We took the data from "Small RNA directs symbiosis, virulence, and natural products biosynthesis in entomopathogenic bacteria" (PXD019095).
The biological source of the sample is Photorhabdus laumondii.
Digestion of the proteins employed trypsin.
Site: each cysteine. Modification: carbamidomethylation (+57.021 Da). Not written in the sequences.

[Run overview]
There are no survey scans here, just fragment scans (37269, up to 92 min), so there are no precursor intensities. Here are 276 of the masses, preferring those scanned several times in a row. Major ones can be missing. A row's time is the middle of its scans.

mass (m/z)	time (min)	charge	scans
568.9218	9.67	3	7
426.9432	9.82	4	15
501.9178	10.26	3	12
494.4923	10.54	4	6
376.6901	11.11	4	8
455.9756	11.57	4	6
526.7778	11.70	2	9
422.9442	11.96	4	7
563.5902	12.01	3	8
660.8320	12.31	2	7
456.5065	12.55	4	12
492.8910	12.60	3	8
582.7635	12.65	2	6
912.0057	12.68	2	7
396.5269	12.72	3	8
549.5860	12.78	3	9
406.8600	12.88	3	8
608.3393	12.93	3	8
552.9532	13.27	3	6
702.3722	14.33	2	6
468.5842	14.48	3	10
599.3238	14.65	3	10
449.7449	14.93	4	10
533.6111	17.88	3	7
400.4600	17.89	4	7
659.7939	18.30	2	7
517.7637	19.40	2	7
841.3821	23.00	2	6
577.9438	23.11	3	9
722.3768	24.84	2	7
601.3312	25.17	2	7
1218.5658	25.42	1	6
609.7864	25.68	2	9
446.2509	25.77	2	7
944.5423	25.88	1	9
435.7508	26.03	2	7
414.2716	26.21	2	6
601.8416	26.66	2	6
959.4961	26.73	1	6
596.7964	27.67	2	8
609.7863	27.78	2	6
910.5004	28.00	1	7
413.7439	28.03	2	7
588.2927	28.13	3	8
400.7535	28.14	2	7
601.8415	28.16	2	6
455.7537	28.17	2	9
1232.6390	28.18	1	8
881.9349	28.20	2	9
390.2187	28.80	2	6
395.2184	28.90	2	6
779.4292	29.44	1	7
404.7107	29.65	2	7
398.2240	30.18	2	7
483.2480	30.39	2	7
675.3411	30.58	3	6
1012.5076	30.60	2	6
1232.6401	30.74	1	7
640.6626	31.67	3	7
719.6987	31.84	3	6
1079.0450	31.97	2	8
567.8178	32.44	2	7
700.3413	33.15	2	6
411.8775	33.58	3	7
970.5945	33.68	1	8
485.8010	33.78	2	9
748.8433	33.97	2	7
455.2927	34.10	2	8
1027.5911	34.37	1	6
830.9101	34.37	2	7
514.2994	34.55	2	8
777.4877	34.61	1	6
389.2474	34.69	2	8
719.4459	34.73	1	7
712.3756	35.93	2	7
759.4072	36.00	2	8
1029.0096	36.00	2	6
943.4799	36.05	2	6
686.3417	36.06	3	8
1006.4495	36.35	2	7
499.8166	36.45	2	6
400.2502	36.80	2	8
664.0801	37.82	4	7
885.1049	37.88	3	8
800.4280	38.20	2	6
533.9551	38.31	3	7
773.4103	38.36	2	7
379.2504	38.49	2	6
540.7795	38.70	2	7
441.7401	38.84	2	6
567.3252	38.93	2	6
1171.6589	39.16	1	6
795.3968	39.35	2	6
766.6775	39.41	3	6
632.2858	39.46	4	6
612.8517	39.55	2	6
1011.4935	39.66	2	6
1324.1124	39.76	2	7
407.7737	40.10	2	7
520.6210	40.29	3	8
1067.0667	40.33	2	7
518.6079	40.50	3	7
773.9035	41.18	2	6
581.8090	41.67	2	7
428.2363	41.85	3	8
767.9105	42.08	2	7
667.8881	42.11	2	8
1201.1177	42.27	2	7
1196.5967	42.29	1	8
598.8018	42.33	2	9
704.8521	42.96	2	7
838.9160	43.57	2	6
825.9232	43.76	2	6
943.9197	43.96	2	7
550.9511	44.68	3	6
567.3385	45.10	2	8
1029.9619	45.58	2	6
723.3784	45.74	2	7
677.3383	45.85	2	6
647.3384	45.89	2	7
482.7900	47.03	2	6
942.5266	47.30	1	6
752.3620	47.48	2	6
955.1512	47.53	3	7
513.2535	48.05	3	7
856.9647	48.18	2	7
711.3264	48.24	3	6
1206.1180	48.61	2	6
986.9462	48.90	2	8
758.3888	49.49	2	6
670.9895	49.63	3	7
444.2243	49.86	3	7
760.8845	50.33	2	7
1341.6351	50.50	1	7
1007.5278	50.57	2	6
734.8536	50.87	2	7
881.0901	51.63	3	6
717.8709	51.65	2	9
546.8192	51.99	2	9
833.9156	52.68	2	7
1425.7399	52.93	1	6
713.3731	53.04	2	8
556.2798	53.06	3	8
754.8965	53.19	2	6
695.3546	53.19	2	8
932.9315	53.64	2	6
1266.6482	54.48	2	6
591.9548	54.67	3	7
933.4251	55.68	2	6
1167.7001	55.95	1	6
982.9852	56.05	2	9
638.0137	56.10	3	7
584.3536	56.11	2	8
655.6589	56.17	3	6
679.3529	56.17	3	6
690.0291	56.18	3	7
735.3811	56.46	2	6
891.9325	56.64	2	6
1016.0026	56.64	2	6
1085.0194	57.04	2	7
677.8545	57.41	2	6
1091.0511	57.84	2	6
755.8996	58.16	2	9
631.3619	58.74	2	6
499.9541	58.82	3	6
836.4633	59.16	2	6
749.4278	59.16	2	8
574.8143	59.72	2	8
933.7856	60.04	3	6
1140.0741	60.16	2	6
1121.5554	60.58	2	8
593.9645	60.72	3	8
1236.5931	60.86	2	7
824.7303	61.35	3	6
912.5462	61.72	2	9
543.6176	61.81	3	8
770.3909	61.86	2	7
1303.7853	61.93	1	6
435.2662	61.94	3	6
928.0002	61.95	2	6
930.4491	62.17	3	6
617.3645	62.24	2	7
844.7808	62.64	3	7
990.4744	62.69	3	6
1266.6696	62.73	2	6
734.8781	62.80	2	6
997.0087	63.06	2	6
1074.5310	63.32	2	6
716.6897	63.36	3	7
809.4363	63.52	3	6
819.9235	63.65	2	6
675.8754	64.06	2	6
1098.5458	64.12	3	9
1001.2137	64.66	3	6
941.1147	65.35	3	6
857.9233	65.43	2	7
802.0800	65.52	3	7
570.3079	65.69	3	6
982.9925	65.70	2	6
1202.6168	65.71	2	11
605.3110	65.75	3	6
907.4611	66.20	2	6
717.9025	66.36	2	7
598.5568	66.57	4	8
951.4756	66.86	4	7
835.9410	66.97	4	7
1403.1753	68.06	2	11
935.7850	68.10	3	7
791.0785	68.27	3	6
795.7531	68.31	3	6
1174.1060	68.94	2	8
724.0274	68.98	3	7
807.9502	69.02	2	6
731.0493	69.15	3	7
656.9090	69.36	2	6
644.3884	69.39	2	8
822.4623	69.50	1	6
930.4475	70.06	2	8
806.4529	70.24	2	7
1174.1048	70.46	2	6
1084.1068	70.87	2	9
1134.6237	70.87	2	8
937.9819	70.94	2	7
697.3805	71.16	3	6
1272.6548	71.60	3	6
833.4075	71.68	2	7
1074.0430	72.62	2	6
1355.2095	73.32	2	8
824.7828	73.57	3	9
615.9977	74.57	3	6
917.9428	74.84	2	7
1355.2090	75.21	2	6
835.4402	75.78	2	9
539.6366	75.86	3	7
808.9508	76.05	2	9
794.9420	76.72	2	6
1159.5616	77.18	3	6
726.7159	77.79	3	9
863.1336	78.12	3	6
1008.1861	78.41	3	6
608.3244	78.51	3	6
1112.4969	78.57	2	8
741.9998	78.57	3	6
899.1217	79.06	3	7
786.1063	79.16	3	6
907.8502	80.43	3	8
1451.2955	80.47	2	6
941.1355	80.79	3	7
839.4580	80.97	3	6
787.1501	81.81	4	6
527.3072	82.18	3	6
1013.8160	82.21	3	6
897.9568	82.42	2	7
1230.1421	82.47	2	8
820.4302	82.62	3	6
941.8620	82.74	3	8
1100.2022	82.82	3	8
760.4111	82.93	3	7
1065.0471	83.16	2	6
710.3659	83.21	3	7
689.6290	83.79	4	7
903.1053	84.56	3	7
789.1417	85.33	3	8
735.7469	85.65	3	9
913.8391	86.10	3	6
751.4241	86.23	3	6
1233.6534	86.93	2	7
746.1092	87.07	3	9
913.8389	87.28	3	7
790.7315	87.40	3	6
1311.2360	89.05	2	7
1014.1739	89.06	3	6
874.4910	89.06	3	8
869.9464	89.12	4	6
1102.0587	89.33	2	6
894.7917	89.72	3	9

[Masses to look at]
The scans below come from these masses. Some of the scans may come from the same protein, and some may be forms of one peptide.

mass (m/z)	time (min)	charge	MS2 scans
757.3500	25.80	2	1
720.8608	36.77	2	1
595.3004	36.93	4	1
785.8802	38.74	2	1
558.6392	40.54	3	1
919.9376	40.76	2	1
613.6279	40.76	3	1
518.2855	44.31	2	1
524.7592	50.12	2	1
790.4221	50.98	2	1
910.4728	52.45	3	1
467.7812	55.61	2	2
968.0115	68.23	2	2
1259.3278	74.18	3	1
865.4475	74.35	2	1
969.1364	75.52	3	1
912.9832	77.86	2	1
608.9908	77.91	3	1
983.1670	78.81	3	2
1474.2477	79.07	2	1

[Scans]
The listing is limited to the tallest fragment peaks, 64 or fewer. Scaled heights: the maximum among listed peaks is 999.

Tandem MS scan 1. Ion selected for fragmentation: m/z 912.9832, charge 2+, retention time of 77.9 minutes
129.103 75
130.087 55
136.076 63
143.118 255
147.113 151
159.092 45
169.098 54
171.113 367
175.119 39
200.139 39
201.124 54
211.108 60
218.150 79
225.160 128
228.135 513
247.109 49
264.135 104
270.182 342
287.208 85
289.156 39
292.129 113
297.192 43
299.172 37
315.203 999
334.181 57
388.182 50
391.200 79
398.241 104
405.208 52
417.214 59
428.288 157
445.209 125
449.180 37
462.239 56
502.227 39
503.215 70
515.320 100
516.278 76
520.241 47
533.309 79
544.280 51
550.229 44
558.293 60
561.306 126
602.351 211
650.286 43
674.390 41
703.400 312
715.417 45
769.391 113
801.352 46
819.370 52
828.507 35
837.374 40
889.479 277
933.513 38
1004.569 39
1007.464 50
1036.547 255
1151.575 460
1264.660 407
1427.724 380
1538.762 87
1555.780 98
Candidate: GLVQYLDFWTSSLPAK
Estimated probability: 0.99
Interpreted peaks: y3 = 315.203; internal VQ = 228.135; y10 = 1151.575; y11 = 1264.660; y12 = 1427.724; b2 = 171.113; b3 = 270.182; y7 = 703.400; y8 = 889.479; y9 = 1036.547; a2 = 143.118; y6 = 602.351; y4 = 428.288; y1 = 147.113; b5 = 561.306; internal QY = 292.129; y13-H2O++ = 769.391; b4 = 398.241; internal QY-CO = 264.135; y5 = 515.320; y13 = 1555.780; y13-NH3 = 1538.762; y2 = 218.150; internal VQY = 391.200; a5 = 533.309; y1-H2O = 129.103; imm(Y) = 136.076; y1-NH3 = 130.087; y2-NH3 = 201.124; internal PA = 169.098; internal QYL = 405.208; b5-NH3 = 544.280; internal QYLD = 520.241; imm(W) = 159.092; internal DFWT = 550.229; y3-H2O = 297.192; b6 = 674.390; y2-H2O = 200.139; internal DFW = 449.180

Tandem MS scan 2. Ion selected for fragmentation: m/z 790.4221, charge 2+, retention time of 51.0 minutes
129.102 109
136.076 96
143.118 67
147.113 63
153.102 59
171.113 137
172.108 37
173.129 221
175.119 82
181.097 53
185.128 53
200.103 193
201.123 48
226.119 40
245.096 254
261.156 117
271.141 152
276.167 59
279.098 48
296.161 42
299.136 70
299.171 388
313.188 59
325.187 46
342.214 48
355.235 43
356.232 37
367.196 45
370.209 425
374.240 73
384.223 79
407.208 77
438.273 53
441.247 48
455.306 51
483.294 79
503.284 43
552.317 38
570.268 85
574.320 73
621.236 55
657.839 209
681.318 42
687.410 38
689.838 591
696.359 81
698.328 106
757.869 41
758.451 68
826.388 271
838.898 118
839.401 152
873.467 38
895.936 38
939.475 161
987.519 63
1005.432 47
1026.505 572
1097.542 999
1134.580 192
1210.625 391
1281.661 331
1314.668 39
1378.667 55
Candidate: VAQAIASIQQYMTR
Estimated probability: 0.90
Interpreted peaks: y9 = 1097.542; y8 = 1026.505; b4 = 370.209; y10 = 1210.625; b3 = 299.171; y11 = 1281.661; y6 = 826.388; internal AQ = 200.103; y7 = 939.475; internal AQA = 271.141; b2 = 171.113; y5 = 698.328; imm(Y) = 136.076; y4 = 570.268; y1 = 175.119; y12-H2O++ = 696.359; internal AQAI = 384.223; b5 = 483.294; y3 = 407.208; a2 = 143.118; b2-H2O = 153.102; y2 = 276.167; internal QAI = 313.188; internal AI = 185.128; a4 = 342.214; internal AQ-CO = 172.108
Another precursor seems to contribute: TVPM(ox)FNDALAELNK, 2+, precursor 789.90. Ions: y1 = 147.113; b2 = 201.123; y2 = 261.156; y3 = 374.240; y4 = 503.284; y5 = 574.320; y6 = 687.410; y7 = 758.451; y8 = 873.467; y9 = 987.519; y10 = 1134.580; y12 = 1378.667

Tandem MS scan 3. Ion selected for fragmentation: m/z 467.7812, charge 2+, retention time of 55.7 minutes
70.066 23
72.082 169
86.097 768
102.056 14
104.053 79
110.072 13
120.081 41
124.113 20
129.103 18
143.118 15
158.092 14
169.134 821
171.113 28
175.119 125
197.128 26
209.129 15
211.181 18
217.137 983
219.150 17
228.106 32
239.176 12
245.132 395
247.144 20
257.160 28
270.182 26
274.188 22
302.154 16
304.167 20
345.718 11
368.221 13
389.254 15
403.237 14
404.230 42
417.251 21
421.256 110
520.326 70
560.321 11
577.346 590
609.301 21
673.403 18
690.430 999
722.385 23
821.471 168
Candidate: LMLGVFVR
Estimated probability: 0.99
Interpreted peaks: y6 = 690.430; a2 = 217.137; imm(L/I) = 86.097; y5 = 577.346; b2 = 245.132; imm(V) = 72.082; y7 = 821.471; y1 = 175.119; y3 = 421.256; imm(M) = 104.053; y4 = 520.326; y3-NH3 = 404.230; imm(F) = 120.081; y2-NH3 = 257.160; internal LG = 171.113; internal LGV = 270.182; y2 = 274.188; internal LGVF = 417.251; internal GVF = 304.167; internal VF = 247.144; y6-NH3 = 673.403; internal VF-CO = 219.150; internal MLG = 302.154; internal LG-CO = 143.118; y1-NH3 = 158.092; internal GVFV = 403.237; y6++ = 345.718; y5-NH3 = 560.321

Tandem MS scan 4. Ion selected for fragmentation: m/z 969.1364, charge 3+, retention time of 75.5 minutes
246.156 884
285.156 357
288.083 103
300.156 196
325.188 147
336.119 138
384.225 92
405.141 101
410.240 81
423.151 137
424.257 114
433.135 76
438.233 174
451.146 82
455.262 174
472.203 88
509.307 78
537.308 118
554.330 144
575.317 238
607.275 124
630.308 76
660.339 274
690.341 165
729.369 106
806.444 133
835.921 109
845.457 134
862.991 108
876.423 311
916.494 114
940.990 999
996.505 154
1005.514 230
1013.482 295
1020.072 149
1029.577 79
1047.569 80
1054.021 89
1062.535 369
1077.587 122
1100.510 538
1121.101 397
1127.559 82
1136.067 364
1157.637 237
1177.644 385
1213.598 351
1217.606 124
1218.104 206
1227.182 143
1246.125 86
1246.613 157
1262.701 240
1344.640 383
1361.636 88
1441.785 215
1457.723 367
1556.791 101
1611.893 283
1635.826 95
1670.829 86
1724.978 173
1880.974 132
Candidate: LADN(deam)GYFNEPLNVLMLSHWDTLDAR
Estimated probability: 0.95
Interpreted peaks: y16++ = 940.990; y2 = 246.156; y9 = 1100.510; y11 = 1344.640; y18++ = 1062.535; y12 = 1457.723; y19++ = 1136.067; y10 = 1213.598; y7 = 876.423; y8 = 1013.482; y5 = 575.317; y17++ = 1005.514; y20++ isotope = 1218.104; b3 = 300.156; y6 = 690.341; y17-H2O++ = 996.505; internal PLN = 325.188; internal N(deam)GY = 336.119; y16 = 1880.974; y20++ = 1217.606; internal PLNV = 424.257; y14++ = 835.921; y12++ = 729.369; internal DN(deam)G = 288.083; y13 = 1556.791; y18-NH3++ = 1054.021; b5 = 472.203; y14 = 1670.829; y19-NH3++ = 1127.559; internal DN(deam)GY = 451.146

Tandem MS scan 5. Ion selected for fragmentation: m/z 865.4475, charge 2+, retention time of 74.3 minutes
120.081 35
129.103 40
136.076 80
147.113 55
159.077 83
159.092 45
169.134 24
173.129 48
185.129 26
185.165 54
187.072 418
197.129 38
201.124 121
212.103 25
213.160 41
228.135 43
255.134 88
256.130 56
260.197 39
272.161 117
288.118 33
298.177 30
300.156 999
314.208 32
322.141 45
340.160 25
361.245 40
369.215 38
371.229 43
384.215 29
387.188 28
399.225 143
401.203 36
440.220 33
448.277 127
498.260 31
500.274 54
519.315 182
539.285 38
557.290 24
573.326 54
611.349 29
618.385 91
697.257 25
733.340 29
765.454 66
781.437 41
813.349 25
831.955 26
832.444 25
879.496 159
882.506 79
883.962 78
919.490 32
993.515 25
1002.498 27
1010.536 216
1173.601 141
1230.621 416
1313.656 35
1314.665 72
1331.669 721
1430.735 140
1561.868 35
Candidate: DALVTGYMNFVASTLK
Estimated probability: 0.99
Interpreted peaks: b3 = 300.156; y12 = 1331.669; b2 = 187.072; y11 = 1230.621; y9 = 1010.536; y5 = 519.315; y8 = 879.496; b4 = 399.225; y10 = 1173.601; y13 = 1430.735; y4 = 448.277; internal VT = 201.124; a3 = 272.161; y6 = 618.385; a2 = 159.077; imm(Y) = 136.076; y7 = 765.454; y1 = 147.113; b5 = 500.274; internal LV-CO = 185.165; internal VT-CO = 173.129; internal TGY = 322.141; a4 = 371.229; internal LV = 213.160; y3 = 361.245; y1-H2O = 129.103; y2 = 260.197; b6-H2O = 539.285; imm(F) = 120.081; y12-H2O = 1313.656; internal LVT = 314.208; internal AL = 185.129; y9-NH3 = 993.515; b6 = 557.290

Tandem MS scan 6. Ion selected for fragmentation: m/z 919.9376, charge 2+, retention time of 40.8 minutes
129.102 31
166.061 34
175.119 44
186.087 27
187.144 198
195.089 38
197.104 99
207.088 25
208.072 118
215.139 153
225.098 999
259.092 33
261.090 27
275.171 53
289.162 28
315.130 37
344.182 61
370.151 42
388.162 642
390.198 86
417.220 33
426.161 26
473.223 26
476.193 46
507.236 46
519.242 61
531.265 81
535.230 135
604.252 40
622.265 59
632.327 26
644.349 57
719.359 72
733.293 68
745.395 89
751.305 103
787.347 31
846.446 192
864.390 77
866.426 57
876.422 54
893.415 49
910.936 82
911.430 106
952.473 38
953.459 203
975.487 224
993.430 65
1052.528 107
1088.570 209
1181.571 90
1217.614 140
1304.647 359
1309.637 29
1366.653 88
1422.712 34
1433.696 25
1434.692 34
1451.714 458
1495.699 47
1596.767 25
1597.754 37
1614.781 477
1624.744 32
Candidate: SHYFSELETTLNQNR
Estimated probability: 0.99
Interpreted peaks: b2 = 225.098; b3 = 388.162; y13 = 1614.781; y12 = 1451.714; y11 = 1304.647; y8 = 975.487; y9 = 1088.570; internal TL-CO = 187.144; y7 = 846.446; internal TL = 215.139; y10 = 1217.614; b4 = 535.230; precursor-NH3++ = 911.430; b6 = 751.305; a2 = 197.104; y6 = 745.395; precursor-H2O++ = 910.936; y4 = 531.265; b7 = 864.390; b6-H2O = 733.293; b8 = 993.430; internal LET = 344.182; b5 = 622.265; y5 = 644.349; y14++ = 876.422; a4 = 507.236; y1 = 175.119; b3-H2O = 370.151; b5-H2O = 604.252; y13-NH3 = 1597.754; y12-NH3 = 1434.692; y3 = 417.220; y2 = 289.162; internal ELET = 473.223; y13-H2O = 1596.767; y12-H2O = 1433.696; b2-H2O = 207.088

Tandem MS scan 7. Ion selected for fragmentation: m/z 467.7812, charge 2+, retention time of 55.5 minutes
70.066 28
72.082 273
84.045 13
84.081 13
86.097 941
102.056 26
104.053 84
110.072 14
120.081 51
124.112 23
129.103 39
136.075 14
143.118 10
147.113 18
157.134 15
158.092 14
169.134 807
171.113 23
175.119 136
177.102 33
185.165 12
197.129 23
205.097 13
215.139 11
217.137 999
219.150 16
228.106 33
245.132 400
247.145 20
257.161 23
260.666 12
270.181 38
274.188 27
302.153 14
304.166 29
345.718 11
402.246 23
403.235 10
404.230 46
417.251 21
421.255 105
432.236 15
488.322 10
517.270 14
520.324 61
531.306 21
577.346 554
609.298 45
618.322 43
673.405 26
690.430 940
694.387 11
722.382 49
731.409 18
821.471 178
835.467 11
The same precursor as scan 3 and at about the same time. Recurring here: scan 3's y1, y2, y3, y4, y5, y6, y6++ and y7.
Candidate: LMLGVFVR
Estimated probability: 0.99
Interpreted peaks: a2 = 217.137; imm(L/I) = 86.097; y6 = 690.430; y5 = 577.346; b2 = 245.132; imm(V) = 72.082; y7 = 821.471; y1 = 175.119; y3 = 421.255; imm(M) = 104.053; y4 = 520.324; imm(F) = 120.081; y3-NH3 = 404.230; internal LGV = 270.181; internal GVF = 304.166; y2 = 274.188; y6-NH3 = 673.405; y2-NH3 = 257.161; internal LG = 171.113; internal LGVF = 417.251; internal VF = 247.145; internal VF-CO = 219.150; y1-NH3 = 158.092; internal MLG = 302.153; y4++ = 260.666; y6++ = 345.718; internal LG-CO = 143.118; internal GVFV = 403.235

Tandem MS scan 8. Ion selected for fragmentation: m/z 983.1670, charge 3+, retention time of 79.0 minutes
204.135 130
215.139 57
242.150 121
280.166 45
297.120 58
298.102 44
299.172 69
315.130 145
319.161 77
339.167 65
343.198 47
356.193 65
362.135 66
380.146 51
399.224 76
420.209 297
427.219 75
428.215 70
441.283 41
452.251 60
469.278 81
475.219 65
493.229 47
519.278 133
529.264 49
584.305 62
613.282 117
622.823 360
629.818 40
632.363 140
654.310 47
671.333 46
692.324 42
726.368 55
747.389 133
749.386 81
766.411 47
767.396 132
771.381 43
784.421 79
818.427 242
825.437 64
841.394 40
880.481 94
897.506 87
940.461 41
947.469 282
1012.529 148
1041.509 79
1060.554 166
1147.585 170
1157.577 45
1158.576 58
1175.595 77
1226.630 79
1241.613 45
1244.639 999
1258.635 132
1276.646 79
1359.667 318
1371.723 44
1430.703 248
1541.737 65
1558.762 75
Candidate: ANLGLDSLLDYTLQADPSLEADLVTDGK
Estimated probability: 0.99
Interpreted peaks: y12 = 1244.639; y12++ = 622.823; y13 = 1359.667; y4 = 420.209; y9 = 947.469; y14 = 1430.703; y8 = 818.427; y11 = 1147.585; y10 = 1060.554; b10 = 1012.529; internal QAD = 315.130; y6 = 632.363; y5 = 519.278; y7 = 747.389; b12-H2O = 1258.635; b8-NH3 = 767.396; y2 = 204.135; internal LQ = 242.150; internal PSLEAD = 613.282; b9-NH3 = 880.481; b9 = 897.506; b5 = 469.278; y12-H2O = 1226.630; b12 = 1276.646; b8 = 784.421; b11 = 1175.595; y3 = 319.161; internal LGLD = 399.224; internal PSLE = 427.219; y15 = 1558.762; internal LQAD = 428.215; b3 = 299.172; internal DYT-H2O = 362.135; y15-NH3 = 1541.737; b4-NH3 = 339.167; b4 = 356.193; b6 = 584.305; b5-NH3 = 452.251; b11-NH3 = 1158.576; internal TL = 215.139; internal DYT = 380.146; internal TLQ = 343.198; b8-H2O = 766.411; b7-NH3 = 654.310; internal LDYT = 493.229; b7 = 671.333; b11-H2O = 1157.577; b13-H2O = 1371.723; a5 = 441.283

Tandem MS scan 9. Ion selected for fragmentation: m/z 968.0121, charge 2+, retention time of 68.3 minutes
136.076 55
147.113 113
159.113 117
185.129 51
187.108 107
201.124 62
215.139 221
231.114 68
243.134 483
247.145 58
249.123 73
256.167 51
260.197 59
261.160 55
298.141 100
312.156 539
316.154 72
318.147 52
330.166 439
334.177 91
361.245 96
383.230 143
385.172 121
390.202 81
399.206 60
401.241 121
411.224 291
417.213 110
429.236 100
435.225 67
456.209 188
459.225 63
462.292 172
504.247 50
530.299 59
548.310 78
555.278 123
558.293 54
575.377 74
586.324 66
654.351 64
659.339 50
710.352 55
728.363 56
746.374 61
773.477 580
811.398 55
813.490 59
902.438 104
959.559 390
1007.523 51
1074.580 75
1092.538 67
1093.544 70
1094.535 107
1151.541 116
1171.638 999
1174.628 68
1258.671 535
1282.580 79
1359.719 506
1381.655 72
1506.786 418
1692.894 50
Candidate: LESVFTSPDWPTLTTIK
Estimated probability: 0.99
Interpreted peaks: y10 = 1171.638; y7 = 773.477; b3-H2O = 312.156; y11 = 1258.671; y12 = 1359.719; b2 = 243.134; b3 = 330.166; y13 = 1506.786; y8 = 959.559; b4-H2O = 411.224; a2 = 215.139; y4 = 462.292; a4 = 401.241; internal SV-CO = 159.113; y1 = 147.113; internal SV = 187.108; b4 = 429.236; internal ESV-H2O = 298.141; y3 = 361.245; internal SVF = 334.177; y9 = 1074.580; y5 = 575.377; internal FT = 249.123; internal ESV = 316.154; internal FT-H2O = 231.114; internal SVFT = 435.225; y10++ = 586.324; b7-H2O = 746.374; y2 = 260.197; internal VF = 247.145; internal PDWPTL = 710.352; b5-H2O = 558.293; y15 = 1692.894; b6-H2O = 659.339

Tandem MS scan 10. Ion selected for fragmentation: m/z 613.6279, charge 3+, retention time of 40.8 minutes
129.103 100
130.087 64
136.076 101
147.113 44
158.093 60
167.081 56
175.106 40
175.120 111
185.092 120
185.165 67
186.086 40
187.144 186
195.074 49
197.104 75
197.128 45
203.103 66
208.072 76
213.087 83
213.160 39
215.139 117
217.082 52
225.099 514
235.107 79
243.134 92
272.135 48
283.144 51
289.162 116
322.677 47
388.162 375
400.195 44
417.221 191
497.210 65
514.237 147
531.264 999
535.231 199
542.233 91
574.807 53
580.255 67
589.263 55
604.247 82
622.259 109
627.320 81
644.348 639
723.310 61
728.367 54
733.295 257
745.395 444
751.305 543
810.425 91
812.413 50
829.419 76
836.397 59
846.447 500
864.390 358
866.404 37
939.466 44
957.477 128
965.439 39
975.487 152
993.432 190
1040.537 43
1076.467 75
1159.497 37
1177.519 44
Same neutral mass as scan 6, in a different charge state and at about the same time. The peaks in common include that scan's y1, y2, y3, y4, y5, y6, y7 and y8.
Candidate: SHYFSELETTLNQNR
Estimated probability: 0.99
Interpreted peaks: y4 = 531.264; y5 = 644.348; b6 = 751.305; b2 = 225.099; y7 = 846.447; y6 = 745.395; b3 = 388.162; b7 = 864.390; b6-H2O = 733.295; b4 = 535.231; y3 = 417.221; b8 = 993.432; internal TL-CO = 187.144; y8 = 975.487; y4-NH3 = 514.237; y8-H2O = 957.477; internal TT-H2O = 185.092; internal TL = 215.139; y2 = 289.162; y1 = 175.120; b5 = 622.259; imm(Y) = 136.076; internal EL = 243.134; b5-H2O = 604.247; y5-NH3 = 627.320; internal FS = 235.107; y7-NH3 = 829.419; b9-H2O = 1076.467; a2 = 197.104; internal TT = 203.103; a6 = 723.310; y1-NH3 = 158.093; a7 = 836.397; b10-H2O++ = 589.263; y6-NH3 = 728.367; internal SE = 217.082; y2-NH3 = 272.135; y5++ = 322.677; internal TL-H2O = 197.128; y3-NH3 = 400.195; b10-H2O = 1177.519; internal TT-CO = 175.106; a8 = 965.439

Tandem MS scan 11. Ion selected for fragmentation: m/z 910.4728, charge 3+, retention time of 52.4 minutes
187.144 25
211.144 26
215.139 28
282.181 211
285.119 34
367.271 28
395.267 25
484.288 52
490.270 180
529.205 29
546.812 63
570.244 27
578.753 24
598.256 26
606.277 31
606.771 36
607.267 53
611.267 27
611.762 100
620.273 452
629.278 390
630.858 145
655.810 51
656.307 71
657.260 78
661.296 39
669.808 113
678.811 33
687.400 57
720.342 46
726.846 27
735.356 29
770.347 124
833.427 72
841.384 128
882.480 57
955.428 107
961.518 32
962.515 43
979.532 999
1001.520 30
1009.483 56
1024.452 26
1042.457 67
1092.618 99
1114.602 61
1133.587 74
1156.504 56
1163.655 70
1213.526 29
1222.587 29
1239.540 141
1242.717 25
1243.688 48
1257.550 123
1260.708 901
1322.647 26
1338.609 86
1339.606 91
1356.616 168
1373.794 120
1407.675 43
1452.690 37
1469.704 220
Candidate: DFEHQLANSNTVLPALPGNNISHLK
Estimated probability: 0.99
Interpreted peaks: y9 = 979.532; y12 = 1260.708; b11-H2O++ = 620.273; b11++ = 629.278; b13 = 1469.704; internal LPA = 282.181; y9++ = 490.270; b12 = 1356.616; y12++ = 630.858; b11-H2O = 1239.540; b7 = 841.384; b6 = 770.347; b11 = 1257.550; y13 = 1373.794; b12-H2O++ = 669.808; b8 = 955.428; y10 = 1092.618; b12-H2O isotope = 1339.606; b12-H2O = 1338.609; b5 = 657.260; y11 = 1163.655; b9 = 1042.457; y10++ = 546.812; y13++ = 687.400; y8 = 882.480; b10 = 1156.504; y4 = 484.288; y12-NH3 = 1243.688; y9-NH3 = 962.515; b13-NH3 = 1452.690; b12++ = 678.811; y9-H2O = 961.518; b13++ = 735.356; b4 = 529.205; b10-NH3++ = 570.244; b13-NH3++ = 726.846; internal LP = 211.144; b9-H2O = 1024.452; internal LPAL = 395.267; b10++ = 578.753

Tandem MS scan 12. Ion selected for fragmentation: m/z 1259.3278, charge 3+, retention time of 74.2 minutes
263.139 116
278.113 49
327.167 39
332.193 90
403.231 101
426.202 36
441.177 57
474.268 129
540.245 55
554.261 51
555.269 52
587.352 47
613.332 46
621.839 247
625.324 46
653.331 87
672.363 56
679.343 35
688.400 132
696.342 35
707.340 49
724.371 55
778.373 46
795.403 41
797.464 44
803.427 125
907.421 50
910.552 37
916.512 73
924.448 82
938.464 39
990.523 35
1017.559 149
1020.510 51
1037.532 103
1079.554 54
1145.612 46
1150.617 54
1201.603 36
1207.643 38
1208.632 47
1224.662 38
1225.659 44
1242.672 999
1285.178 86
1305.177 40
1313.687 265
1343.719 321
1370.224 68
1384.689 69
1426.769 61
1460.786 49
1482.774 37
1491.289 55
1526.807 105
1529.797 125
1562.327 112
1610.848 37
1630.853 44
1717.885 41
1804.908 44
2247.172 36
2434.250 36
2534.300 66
Candidate: VYYNLAAELLGPRPDVSLSSTWTPQTLDTLAAGQK
Estimated probability: 0.99
Interpreted peaks: y12 = 1242.672; y13 = 1343.719; y25++ = 1313.687; y12++ = 621.839; y10 = 1017.559; y7 = 688.400; y5 = 474.268; y8 = 803.427; y14 = 1529.797; b2 = 263.139; y30++ = 1562.327; y29++ = 1526.807; b9 = 1037.532; y4 = 403.231; y3 = 332.193; b5 = 653.331; y24++ = 1285.178; b8 = 924.448; y9 = 916.512; y26++ = 1370.224; b23 = 2534.300; y27++ = 1426.769; internal YYN = 441.177; y13++ = 672.363; b6 = 724.371; y28++ = 1491.289; b4 = 540.245; b10 = 1150.617; internal YYNL = 554.261; b9-NH3 = 1020.510; b8-NH3 = 907.421; b6-NH3 = 707.340; b13 = 1460.786; internal YN = 278.113; y6 = 587.352; b11 isotope = 1208.632; y12-NH3++ = 613.332; b7-NH3 = 778.373; y11 = 1145.612; y17 = 1804.908; y15 = 1630.853; y12-H2O isotope = 1225.659; b7 = 795.403; y16 = 1717.885; y25-NH3++ = 1305.177; internal TPQ = 327.167; b11 = 1207.643; y12-H2O = 1224.662; y28-NH3++ = 1482.774; b3 = 426.202; b21 = 2247.172

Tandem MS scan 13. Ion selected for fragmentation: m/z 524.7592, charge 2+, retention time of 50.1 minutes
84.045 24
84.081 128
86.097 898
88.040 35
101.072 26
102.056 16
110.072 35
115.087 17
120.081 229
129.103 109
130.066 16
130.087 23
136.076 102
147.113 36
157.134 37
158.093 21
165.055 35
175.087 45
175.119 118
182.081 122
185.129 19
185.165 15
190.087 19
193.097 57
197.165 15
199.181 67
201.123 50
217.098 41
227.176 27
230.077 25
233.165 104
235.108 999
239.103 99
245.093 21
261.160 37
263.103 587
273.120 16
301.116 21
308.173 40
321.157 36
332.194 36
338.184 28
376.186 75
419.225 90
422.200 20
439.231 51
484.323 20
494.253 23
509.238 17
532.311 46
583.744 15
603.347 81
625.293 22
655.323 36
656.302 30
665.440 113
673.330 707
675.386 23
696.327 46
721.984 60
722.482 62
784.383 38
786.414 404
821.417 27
Candidate: DFLFSTYR
Estimated probability: 0.99
Interpreted peaks: a2 = 235.108; imm(L/I) = 86.097; y5 = 673.330; b2 = 263.103; y6 = 786.414; imm(F) = 120.081; y1 = 175.119; internal FL-CO = 233.165; imm(Y) = 136.076; b3 = 376.186; y3 = 439.231; internal FL = 261.160; y5-H2O = 655.323; y2-NH3 = 321.157; a1 = 88.040; y5-NH3 = 656.302; y2 = 338.184; y1-NH3 = 158.093; b2-H2O = 245.093; y3-NH3 = 422.200; y4-NH3 = 509.238

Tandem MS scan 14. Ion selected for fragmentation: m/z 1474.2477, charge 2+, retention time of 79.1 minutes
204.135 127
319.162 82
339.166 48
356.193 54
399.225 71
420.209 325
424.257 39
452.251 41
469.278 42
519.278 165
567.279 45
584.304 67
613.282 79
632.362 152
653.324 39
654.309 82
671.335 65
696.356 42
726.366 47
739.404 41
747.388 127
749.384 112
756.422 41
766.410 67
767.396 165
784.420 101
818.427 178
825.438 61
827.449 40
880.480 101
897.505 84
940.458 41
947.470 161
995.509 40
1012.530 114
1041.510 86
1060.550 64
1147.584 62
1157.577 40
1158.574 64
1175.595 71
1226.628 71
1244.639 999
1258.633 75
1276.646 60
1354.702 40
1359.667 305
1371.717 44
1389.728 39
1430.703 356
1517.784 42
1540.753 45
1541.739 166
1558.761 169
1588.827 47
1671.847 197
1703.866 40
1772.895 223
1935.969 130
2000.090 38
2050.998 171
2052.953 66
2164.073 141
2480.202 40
The same neutral mass as scan 8, at another charge and at about the same time. The peaks in common include scan 8's y8, y9, y10, y11, y12, y13, y14 and y15.
Candidate: ANLGLDSLLDYTLQADPSLEADLVTDGK
Estimated probability: 0.99
Interpreted peaks: y12 = 1244.639; y14 = 1430.703; y4 = 420.209; y13 = 1359.667; y17 = 1772.895; y16 = 1671.847; y8 = 818.427; y19 = 2050.998; y15 = 1558.761; y15-NH3 = 1541.739; y5 = 519.278; b8-NH3 = 767.396; y9 = 947.470; y6 = 632.362; y20 = 2164.073; y18 = 1935.969; y2 = 204.135; y7 = 747.388; b10 = 1012.530; b8 = 784.420; b9-NH3 = 880.480; b9 = 897.505; b7-NH3 = 654.309; y3 = 319.162; internal PSLEAD = 613.282; b12-H2O = 1258.633; y12-H2O = 1226.628; internal LGLD = 399.225; b11 = 1175.595; b6 = 584.304; b8-H2O = 766.410; b7 = 671.335; y10 = 1060.550; b11-NH3 = 1158.574; y11 = 1147.584; b12 = 1276.646; b4 = 356.193; b4-NH3 = 339.166; b15 = 1588.827; y15-H2O = 1540.753; b6-NH3 = 567.279; b13-H2O = 1371.717; b14 = 1517.784; b5 = 469.278; b5-NH3 = 452.251; a8 = 756.422; b11-H2O = 1157.577; b10-NH3 = 995.509; b16 = 1703.866; b7-H2O = 653.324; b13 = 1389.728

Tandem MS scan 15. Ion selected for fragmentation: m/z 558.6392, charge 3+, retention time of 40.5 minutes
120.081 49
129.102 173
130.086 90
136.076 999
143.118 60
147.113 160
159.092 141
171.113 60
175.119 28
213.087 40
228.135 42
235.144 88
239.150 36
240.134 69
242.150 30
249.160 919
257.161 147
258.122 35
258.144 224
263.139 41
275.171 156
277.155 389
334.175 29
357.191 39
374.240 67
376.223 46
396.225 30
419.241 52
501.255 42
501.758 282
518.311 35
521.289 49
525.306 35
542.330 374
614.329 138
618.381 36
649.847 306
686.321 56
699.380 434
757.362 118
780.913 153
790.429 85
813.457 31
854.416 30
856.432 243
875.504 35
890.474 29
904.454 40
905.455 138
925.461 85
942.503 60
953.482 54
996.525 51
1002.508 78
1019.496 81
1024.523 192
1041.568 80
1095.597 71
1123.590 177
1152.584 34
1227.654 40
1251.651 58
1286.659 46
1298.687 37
Candidate: LYVAWVERDPAVQK
Estimated probability: 0.99
Interpreted peaks: imm(Y) = 136.076; a2 = 249.160; y12++ = 699.380; b2 = 277.155; y5 = 542.330; y11++ = 649.847; y2-NH3 = 258.144; y1-H2O = 129.102; y1 = 147.113; y2 = 275.171; y13++ = 780.913; y2-H2O = 257.161; imm(W) = 159.092; y10++ = 614.329; y1-NH3 = 130.086; internal YV-CO = 235.144; y9 = 1041.568; y3 = 374.240; y8 = 942.503; internal VA = 171.113; internal VA-CO = 143.118; y9++ = 521.289; b3 = 376.223; internal VQ = 228.135; internal YV = 263.139; internal DP = 213.087; y10 = 1227.654; internal VAW = 357.191; y11 = 1298.687; y5-NH3 = 525.306; internal AW = 258.122; y7 = 813.457; internal PAVQ = 396.225; internal YVA = 334.175

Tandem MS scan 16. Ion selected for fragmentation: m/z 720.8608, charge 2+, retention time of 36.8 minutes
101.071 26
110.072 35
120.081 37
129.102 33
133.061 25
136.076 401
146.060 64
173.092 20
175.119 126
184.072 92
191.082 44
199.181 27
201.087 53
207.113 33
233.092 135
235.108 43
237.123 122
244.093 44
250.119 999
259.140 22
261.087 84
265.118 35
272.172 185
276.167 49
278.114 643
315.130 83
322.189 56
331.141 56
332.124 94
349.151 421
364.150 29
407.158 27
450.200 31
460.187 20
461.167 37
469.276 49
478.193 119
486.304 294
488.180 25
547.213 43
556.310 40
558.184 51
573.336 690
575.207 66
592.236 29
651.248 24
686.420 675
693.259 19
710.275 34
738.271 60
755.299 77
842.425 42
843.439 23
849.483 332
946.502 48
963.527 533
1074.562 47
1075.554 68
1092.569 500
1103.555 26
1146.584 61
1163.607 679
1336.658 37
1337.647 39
Candidate: NYAENYISPITR
Estimated probability: 0.99
Interpreted peaks: a2 = 250.119; y5 = 573.336; y10 = 1163.607; y6 = 686.420; b2 = 278.114; y8 = 963.527; y9 = 1092.569; b3 = 349.151; imm(Y) = 136.076; y7 = 849.483; y4 = 486.304; y1 = 175.119; b4 = 478.193; b3-NH3 = 332.124; b2-NH3 = 261.087; internal AEN = 315.130; b6 = 755.299; b5-NH3 = 575.207; y10-NH3 = 1146.584; b6-NH3 = 738.271; b3-H2O = 331.141; internal AE = 201.087; y2 = 276.167; y4-NH3 = 469.276; y8-NH3 = 946.502; y9-H2O = 1074.562; internal EN = 244.093; internal YA = 235.108; y5-NH3 = 556.310; b4-NH3 = 461.167; internal YA-CO = 207.113; a4 = 450.200; b5 = 592.236; internal YAE = 364.150; internal ENY = 407.158; y2-NH3 = 259.140; b4-H2O = 460.187; internal AE-CO = 173.092

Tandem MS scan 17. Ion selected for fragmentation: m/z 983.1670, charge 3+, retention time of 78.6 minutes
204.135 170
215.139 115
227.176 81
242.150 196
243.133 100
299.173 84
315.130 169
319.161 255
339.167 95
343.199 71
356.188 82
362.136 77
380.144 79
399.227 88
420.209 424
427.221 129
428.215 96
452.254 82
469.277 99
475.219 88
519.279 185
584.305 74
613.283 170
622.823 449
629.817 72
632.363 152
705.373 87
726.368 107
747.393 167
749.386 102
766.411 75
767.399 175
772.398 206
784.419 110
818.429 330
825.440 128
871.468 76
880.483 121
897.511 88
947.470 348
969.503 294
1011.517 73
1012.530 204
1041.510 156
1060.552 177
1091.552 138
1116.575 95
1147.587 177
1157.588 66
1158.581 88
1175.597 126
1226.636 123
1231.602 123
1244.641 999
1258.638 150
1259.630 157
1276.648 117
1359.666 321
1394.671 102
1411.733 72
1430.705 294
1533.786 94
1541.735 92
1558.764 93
The same precursor as scan 8 and at about the same time. The peaks in common include that scan's y9, y10, y11, y12, y12++, y13, y14 and y15.
Candidate: ANLGLDSLLDYTLQADPSLEADLVTDGK
Estimated probability: 0.99
Interpreted peaks: y12 = 1244.641; y12++ = 622.823; y4 = 420.209; y9 = 947.470; y8 = 818.429; y13 = 1359.666; y14 = 1430.705; y3 = 319.161; b10 = 1012.530; internal LQ = 242.150; y5 = 519.279; y10 = 1060.552; y11 = 1147.587; b8-NH3 = 767.399; y2 = 204.135; internal PSLEAD = 613.283; internal QAD = 315.130; y7 = 747.393; b12-NH3 = 1259.630; y6 = 632.363; b12-H2O = 1258.638; internal PSLE = 427.221; b11 = 1175.597; y23-NH3++ = 1231.602; y12-H2O = 1226.636; b9-NH3 = 880.483; b12 = 1276.648; internal TL = 215.139; b8 = 784.419; internal LE = 243.133; b5 = 469.277; internal LQAD = 428.215; b4-NH3 = 339.167; y15 = 1558.764; y15-NH3 = 1541.735; b9 = 897.511; b11-NH3 = 1158.581; internal LGLD = 399.227; b3 = 299.173; b5-NH3 = 452.254; internal LL = 227.176; internal DYT = 380.144; internal DYT-H2O = 362.136; b8-H2O = 766.411; b6 = 584.305; internal TLQ = 343.199; b11-H2O = 1157.588

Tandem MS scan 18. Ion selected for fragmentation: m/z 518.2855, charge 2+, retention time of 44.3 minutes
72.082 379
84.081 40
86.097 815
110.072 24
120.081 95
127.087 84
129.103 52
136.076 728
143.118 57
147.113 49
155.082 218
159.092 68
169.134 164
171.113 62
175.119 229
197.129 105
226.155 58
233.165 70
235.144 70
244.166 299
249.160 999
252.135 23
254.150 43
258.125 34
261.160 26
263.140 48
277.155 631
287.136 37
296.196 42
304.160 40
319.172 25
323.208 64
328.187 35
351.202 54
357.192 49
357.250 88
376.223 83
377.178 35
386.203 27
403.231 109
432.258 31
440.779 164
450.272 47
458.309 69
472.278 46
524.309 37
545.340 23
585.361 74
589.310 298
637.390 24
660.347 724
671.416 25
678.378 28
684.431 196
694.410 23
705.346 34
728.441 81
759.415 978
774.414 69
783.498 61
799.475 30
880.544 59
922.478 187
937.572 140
Against scan 15, this peptide measures about 638.34 Da lighter. The peaks in common include that scan's b2 and b3. Shifted by that mass: scan 15's y7 to 175.119 (y1 here), y8 to 304.160 (y2 here), y9 to 403.231 (y3 here), y10 to 589.310 (y4 here), y11 to 660.347 (y5 here).
Candidate: LYVAWVER
Estimated probability: 0.99
Interpreted peaks: a2 = 249.160; y6 = 759.415; imm(L/I) = 86.097; imm(Y) = 136.076; y5 = 660.347; b2 = 277.155; imm(V) = 72.082; y4 = 589.310; y1 = 175.119; y7 = 922.478; y3 = 403.231; b3 = 376.223; internal YV-CO = 235.144; imm(W) = 159.092; internal VA = 171.113; internal VA-CO = 143.118; internal VAW = 357.192; internal YV = 263.140; y2 = 304.160; y2-NH3 = 287.136; internal AW = 258.125; y3-NH3 = 386.203

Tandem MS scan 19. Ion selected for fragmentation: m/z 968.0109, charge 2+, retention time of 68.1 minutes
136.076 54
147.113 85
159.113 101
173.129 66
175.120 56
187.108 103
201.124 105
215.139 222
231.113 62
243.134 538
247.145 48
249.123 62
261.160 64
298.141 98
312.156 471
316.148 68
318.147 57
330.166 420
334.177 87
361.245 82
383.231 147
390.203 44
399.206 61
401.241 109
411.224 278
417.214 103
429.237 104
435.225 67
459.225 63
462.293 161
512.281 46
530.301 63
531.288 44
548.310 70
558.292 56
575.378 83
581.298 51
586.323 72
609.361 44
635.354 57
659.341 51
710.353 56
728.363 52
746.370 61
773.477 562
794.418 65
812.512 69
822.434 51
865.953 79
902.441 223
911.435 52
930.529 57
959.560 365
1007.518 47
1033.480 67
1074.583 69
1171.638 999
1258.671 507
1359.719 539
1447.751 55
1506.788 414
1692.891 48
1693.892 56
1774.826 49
Same precursor as scan 9 and at about the same time. Recurring here: that scan's y8, y9, y10, y10++, y11, y12, y13 and y15.
Candidate: LESVFTSPDWPTLTTIK
Estimated probability: 0.99
Interpreted peaks: y10 = 1171.638; y7 = 773.477; y12 = 1359.719; b2 = 243.134; y11 = 1258.671; b3-H2O = 312.156; b3 = 330.166; y13 = 1506.788; y8 = 959.560; b4-H2O = 411.224; a2 = 215.139; y4 = 462.293; a4 = 401.241; b4 = 429.237; internal SV = 187.108; internal SV-CO = 159.113; internal ESV-H2O = 298.141; internal SVF = 334.177; y1 = 147.113; y5 = 575.378; y3 = 361.245; y10++ = 586.323; y9 = 1074.583; internal ESV = 316.148; internal SVFT = 435.225; internal FT-H2O = 231.113; internal FT = 249.123; b7-H2O = 746.370; internal PDWPTL = 710.353; b5-H2O = 558.292; y15 isotope = 1693.892; b6-H2O = 659.341; y15 = 1692.891; internal VF = 247.145

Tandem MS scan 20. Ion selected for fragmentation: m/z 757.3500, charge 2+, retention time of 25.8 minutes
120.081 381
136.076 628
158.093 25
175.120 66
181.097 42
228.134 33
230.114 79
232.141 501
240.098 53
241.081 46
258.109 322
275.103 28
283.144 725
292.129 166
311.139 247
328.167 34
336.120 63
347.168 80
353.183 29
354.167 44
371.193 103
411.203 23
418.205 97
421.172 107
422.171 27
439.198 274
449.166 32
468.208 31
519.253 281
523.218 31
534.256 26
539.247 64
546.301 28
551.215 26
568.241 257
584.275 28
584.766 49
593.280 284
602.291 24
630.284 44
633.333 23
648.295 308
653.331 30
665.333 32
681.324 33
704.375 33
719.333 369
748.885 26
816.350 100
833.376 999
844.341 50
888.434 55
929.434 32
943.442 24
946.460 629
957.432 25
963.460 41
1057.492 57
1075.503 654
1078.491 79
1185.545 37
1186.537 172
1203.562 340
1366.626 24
Candidate: FYQEINAETADGR
Estimated probability: 0.99
Interpreted peaks: y8 = 833.376; a2 = 283.144; y10 = 1075.503; y9 = 946.460; imm(Y) = 136.076; y2 = 232.141; imm(F) = 120.081; y7 = 719.333; y11 = 1203.562; internal QE = 258.109; y6 = 648.295; y11-H2O++ = 593.280; y5 = 519.253; b3 = 439.198; b4 = 568.241; b2 = 311.139; y11-NH3 = 1186.537; internal YQ = 292.129; internal YQE = 421.172; internal QEI = 371.193; y8-NH3 = 816.350; y4 = 418.205; y3 = 347.168; b9-H2O = 1078.491; internal QE-CO = 230.114; y1 = 175.120; y10-H2O = 1057.492; internal QE-H2O = 240.098; y6-H2O = 630.284; y11-H2O = 1185.545; internal IN = 228.134; b5 = 681.324; y9-NH3 = 929.434; a5 = 653.331; internal QEI-H2O = 353.183; b3-NH3 = 422.171; internal YQEI = 534.256; b4-NH3 = 551.215; y1-NH3 = 158.093; y12 = 1366.626; a3 = 411.203

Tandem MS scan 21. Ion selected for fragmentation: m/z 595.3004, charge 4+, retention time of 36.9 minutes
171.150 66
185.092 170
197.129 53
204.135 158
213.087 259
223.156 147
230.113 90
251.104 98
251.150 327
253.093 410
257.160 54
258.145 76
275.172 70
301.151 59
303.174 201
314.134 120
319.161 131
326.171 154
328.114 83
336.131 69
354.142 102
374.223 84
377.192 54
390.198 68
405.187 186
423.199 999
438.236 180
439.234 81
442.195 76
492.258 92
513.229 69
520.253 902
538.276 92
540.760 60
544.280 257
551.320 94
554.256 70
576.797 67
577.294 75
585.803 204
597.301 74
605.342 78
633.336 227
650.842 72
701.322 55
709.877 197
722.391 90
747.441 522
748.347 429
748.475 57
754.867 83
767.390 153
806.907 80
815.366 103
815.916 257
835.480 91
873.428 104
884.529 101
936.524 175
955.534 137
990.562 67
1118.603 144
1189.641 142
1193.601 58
Candidate: HLGDPIDPDTQAYAHPVIYQK
Estimated probability: 0.99
Interpreted peaks: b4 = 423.199; b5 = 520.253; y6 = 747.441; b2 = 251.150; internal DP = 213.087; y14++ = 815.916; y14+++ = 544.280; b6 = 633.336; y12++ = 709.877; b4-H2O = 405.187; y3 = 438.236; internal DP-CO = 185.092; internal DPI = 326.171; y13++ = 767.390; a2 = 223.156; y9 = 1118.603; y10 = 1189.641; y8 = 955.534; internal PDT = 314.134; y15++ = 873.428; y4 = 551.320; a5 = 492.258; internal TQ = 230.113; y6++ = 374.223; internal DPD = 328.114; y3 isotope = 439.234; y14-H2O++ = 806.907; a6 = 605.342; y2-NH3 = 258.145; internal PDTQ = 442.195; y11-NH3++ = 650.842; y2 = 275.172; internal PDTQA = 513.229; internal TQA = 301.151; y2-H2O = 257.160; internal PV = 197.129

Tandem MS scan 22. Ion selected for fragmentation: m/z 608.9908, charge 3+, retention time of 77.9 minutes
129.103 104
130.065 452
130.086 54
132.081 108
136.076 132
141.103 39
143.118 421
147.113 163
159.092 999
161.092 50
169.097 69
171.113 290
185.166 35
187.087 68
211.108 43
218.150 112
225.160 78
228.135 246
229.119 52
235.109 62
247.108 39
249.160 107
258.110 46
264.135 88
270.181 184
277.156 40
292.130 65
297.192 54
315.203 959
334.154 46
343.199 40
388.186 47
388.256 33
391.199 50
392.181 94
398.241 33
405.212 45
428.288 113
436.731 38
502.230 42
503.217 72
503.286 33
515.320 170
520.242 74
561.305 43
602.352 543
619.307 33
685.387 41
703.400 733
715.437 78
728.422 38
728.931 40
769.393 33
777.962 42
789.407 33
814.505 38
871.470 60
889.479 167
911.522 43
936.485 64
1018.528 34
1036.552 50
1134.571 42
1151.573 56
The same neutral mass as scan 1, in a different charge state and at about the same time. Shared peaks include scan 1's y3, y4, y5, y6, y7, y8, y9 and y10.
Candidate: GLVQYLDFWTSSLPAK
Estimated probability: 0.99
Interpreted peaks: imm(W) = 159.092; y3 = 315.203; y7 = 703.400; y6 = 602.352; a2 = 143.118; b2 = 171.113; internal VQ = 228.135; b3 = 270.181; y5 = 515.320; y8 = 889.479; y1 = 147.113; imm(Y) = 136.076; y4 = 428.288; y2 = 218.150; y5-H2O++ = 249.160; y1-H2O = 129.103; internal YLD = 392.181; internal QY-CO = 264.135; internal QYLD = 520.242; internal PA = 169.097; internal QY = 292.130; b8 = 936.485; y8-H2O = 871.470; y10 = 1151.573; y3-H2O = 297.192; y1-NH3 = 130.086; internal LD = 229.119; y9 = 1036.552; internal VQY = 391.199; internal FW = 334.154; internal QYL = 405.212; b5 = 561.305; y7-H2O = 685.387; internal YL = 277.156; y7-H2O++ = 343.199; internal PA-CO = 141.103; y8-NH3++ = 436.731; y9-H2O = 1018.528; b4 = 398.241; y13-H2O++ = 769.393

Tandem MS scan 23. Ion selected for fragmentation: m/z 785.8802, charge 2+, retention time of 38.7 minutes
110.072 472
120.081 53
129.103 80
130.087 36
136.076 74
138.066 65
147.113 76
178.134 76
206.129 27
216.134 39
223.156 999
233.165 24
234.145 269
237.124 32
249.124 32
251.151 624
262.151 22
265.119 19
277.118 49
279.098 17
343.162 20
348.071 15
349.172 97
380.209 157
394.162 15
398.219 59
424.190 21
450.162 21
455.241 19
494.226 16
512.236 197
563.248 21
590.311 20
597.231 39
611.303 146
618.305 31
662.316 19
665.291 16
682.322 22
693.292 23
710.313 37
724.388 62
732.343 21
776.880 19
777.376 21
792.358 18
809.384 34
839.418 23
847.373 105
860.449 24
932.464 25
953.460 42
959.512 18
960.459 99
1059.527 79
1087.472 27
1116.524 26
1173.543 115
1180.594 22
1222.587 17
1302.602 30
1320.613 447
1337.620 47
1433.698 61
Candidate: HIFGYNDIVYDSK
Estimated probability: 0.99
Interpreted peaks: a2 = 223.156; b2 = 251.151; imm(H) = 110.072; y11 = 1320.613; y2 = 234.145; y4 = 512.236; b3-H2O = 380.209; y5 = 611.303; y10 = 1173.543; b7 = 847.373; b8 = 960.459; y3 = 349.172; y1-H2O = 129.103; b9 = 1059.527; y1 = 147.113; imm(Y) = 136.076; y6 = 724.388; y12 = 1433.698; b3 = 398.219; imm(F) = 120.081; b11 = 1337.620; y8 = 953.460; y2-H2O = 216.134; y1-NH3 = 130.087; b5 = 618.305; y11-H2O = 1302.602; y9 = 1116.524; a8 = 932.464; y7 = 839.418; b6 = 732.343; internal GYND = 450.162; precursor-H2O++ isotope = 777.376; b7++ = 424.190; a5 = 590.311; internal NDI = 343.162; precursor-H2O++ = 776.880; b4 = 455.241; b10 = 1222.587; internal YD = 279.098; y4-H2O = 494.226

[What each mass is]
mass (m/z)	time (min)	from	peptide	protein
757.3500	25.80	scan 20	FYQEINAETADGR	Insecticidal toxin complex protein TccB (A0A6L9JTC1)
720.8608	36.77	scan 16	NYAENYISPITR	Insecticidal toxin complex protein TccB (A0A6L9JTC1)
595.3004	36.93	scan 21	HLGDPIDPDTQAYAHPVIYQK	Insecticidal toxin complex protein TccB (A0A6L9JTC1)
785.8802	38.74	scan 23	HIFGYNDIVYDSK	Insecticidal toxin complex protein TccB (A0A6L9JTC1)
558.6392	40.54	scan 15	LYVAWVERDPAVQK	Insecticidal toxin complex protein TccB (A0A6L9JTC1)
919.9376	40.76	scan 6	SHYFSELETTLNQNR	Insecticidal toxin complex protein TccB (A0A6L9JTC1)
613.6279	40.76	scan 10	SHYFSELETTLNQNR	Insecticidal toxin complex protein TccB (A0A6L9JTC1)
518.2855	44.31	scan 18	LYVAWVER	Insecticidal toxin complex protein TccB (A0A6L9JTC1)
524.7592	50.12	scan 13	DFLFSTYR	Insecticidal toxin complex protein TccB (A0A6L9JTC1)
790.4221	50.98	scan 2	VAQAIASIQQYMTR	Insecticidal toxin complex protein TccB (A0A6L9JTC1)
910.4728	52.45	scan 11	DFEHQLANSNTVLPALPGNNISHLK	Insecticidal toxin complex protein TccB (A0A6L9JTC1)
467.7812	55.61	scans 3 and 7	LMLGVFVR	Insecticidal toxin complex protein TccB (A0A6L9JTC1)
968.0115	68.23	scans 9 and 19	LESVFTSPDWPTLTTIK	Insecticidal toxin complex protein TccB (A0A6L9JTC1)
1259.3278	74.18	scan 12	VYYNLAAELLGPRPDVSLSSTWTPQTLDTLAAGQK	Insecticidal toxin complex protein TccB (A0A6L9JTC1)
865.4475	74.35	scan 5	DALVTGYMNFVASTLK	Insecticidal toxin complex protein TccB (A0A6L9JTC1)
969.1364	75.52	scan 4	LADN(deam)GYFNEPLNVLMLSHWDTLDAR	Insecticidal toxin complex protein TccB (A0A6L9JTC1)
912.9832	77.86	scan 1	GLVQYLDFWTSSLPAK	Insecticidal toxin complex protein TccB (A0A6L9JTC1)
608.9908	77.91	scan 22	GLVQYLDFWTSSLPAK	Insecticidal toxin complex protein TccB (A0A6L9JTC1)
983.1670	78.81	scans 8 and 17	ANLGLDSLLDYTLQADPSLEADLVTDGK	Insecticidal toxin complex protein TccB (A0A6L9JTC1)
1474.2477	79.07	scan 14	ANLGLDSLLDYTLQADPSLEADLVTDGK	Insecticidal toxin complex protein TccB (A0A6L9JTC1)

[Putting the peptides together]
- Scans 1, 2, 3, 4, 5, 6, 7, 8, 9, 10, 11, 12, 13, 14, 15, 16, 17, 18, 19, 20, 21, 22 and 23: 17 peptides of Insecticidal toxin complex protein TccB (GPY51_13265, A0A6L9JTC1). These scans cover residues 15-30, 61-74, 112-123, 127-141, 247-260, 346-353, 387-394, 470-482, 594-610, 621-633, 727-742, 757-784, 860-880, 911-945 and 950-999 of its 1564 residues.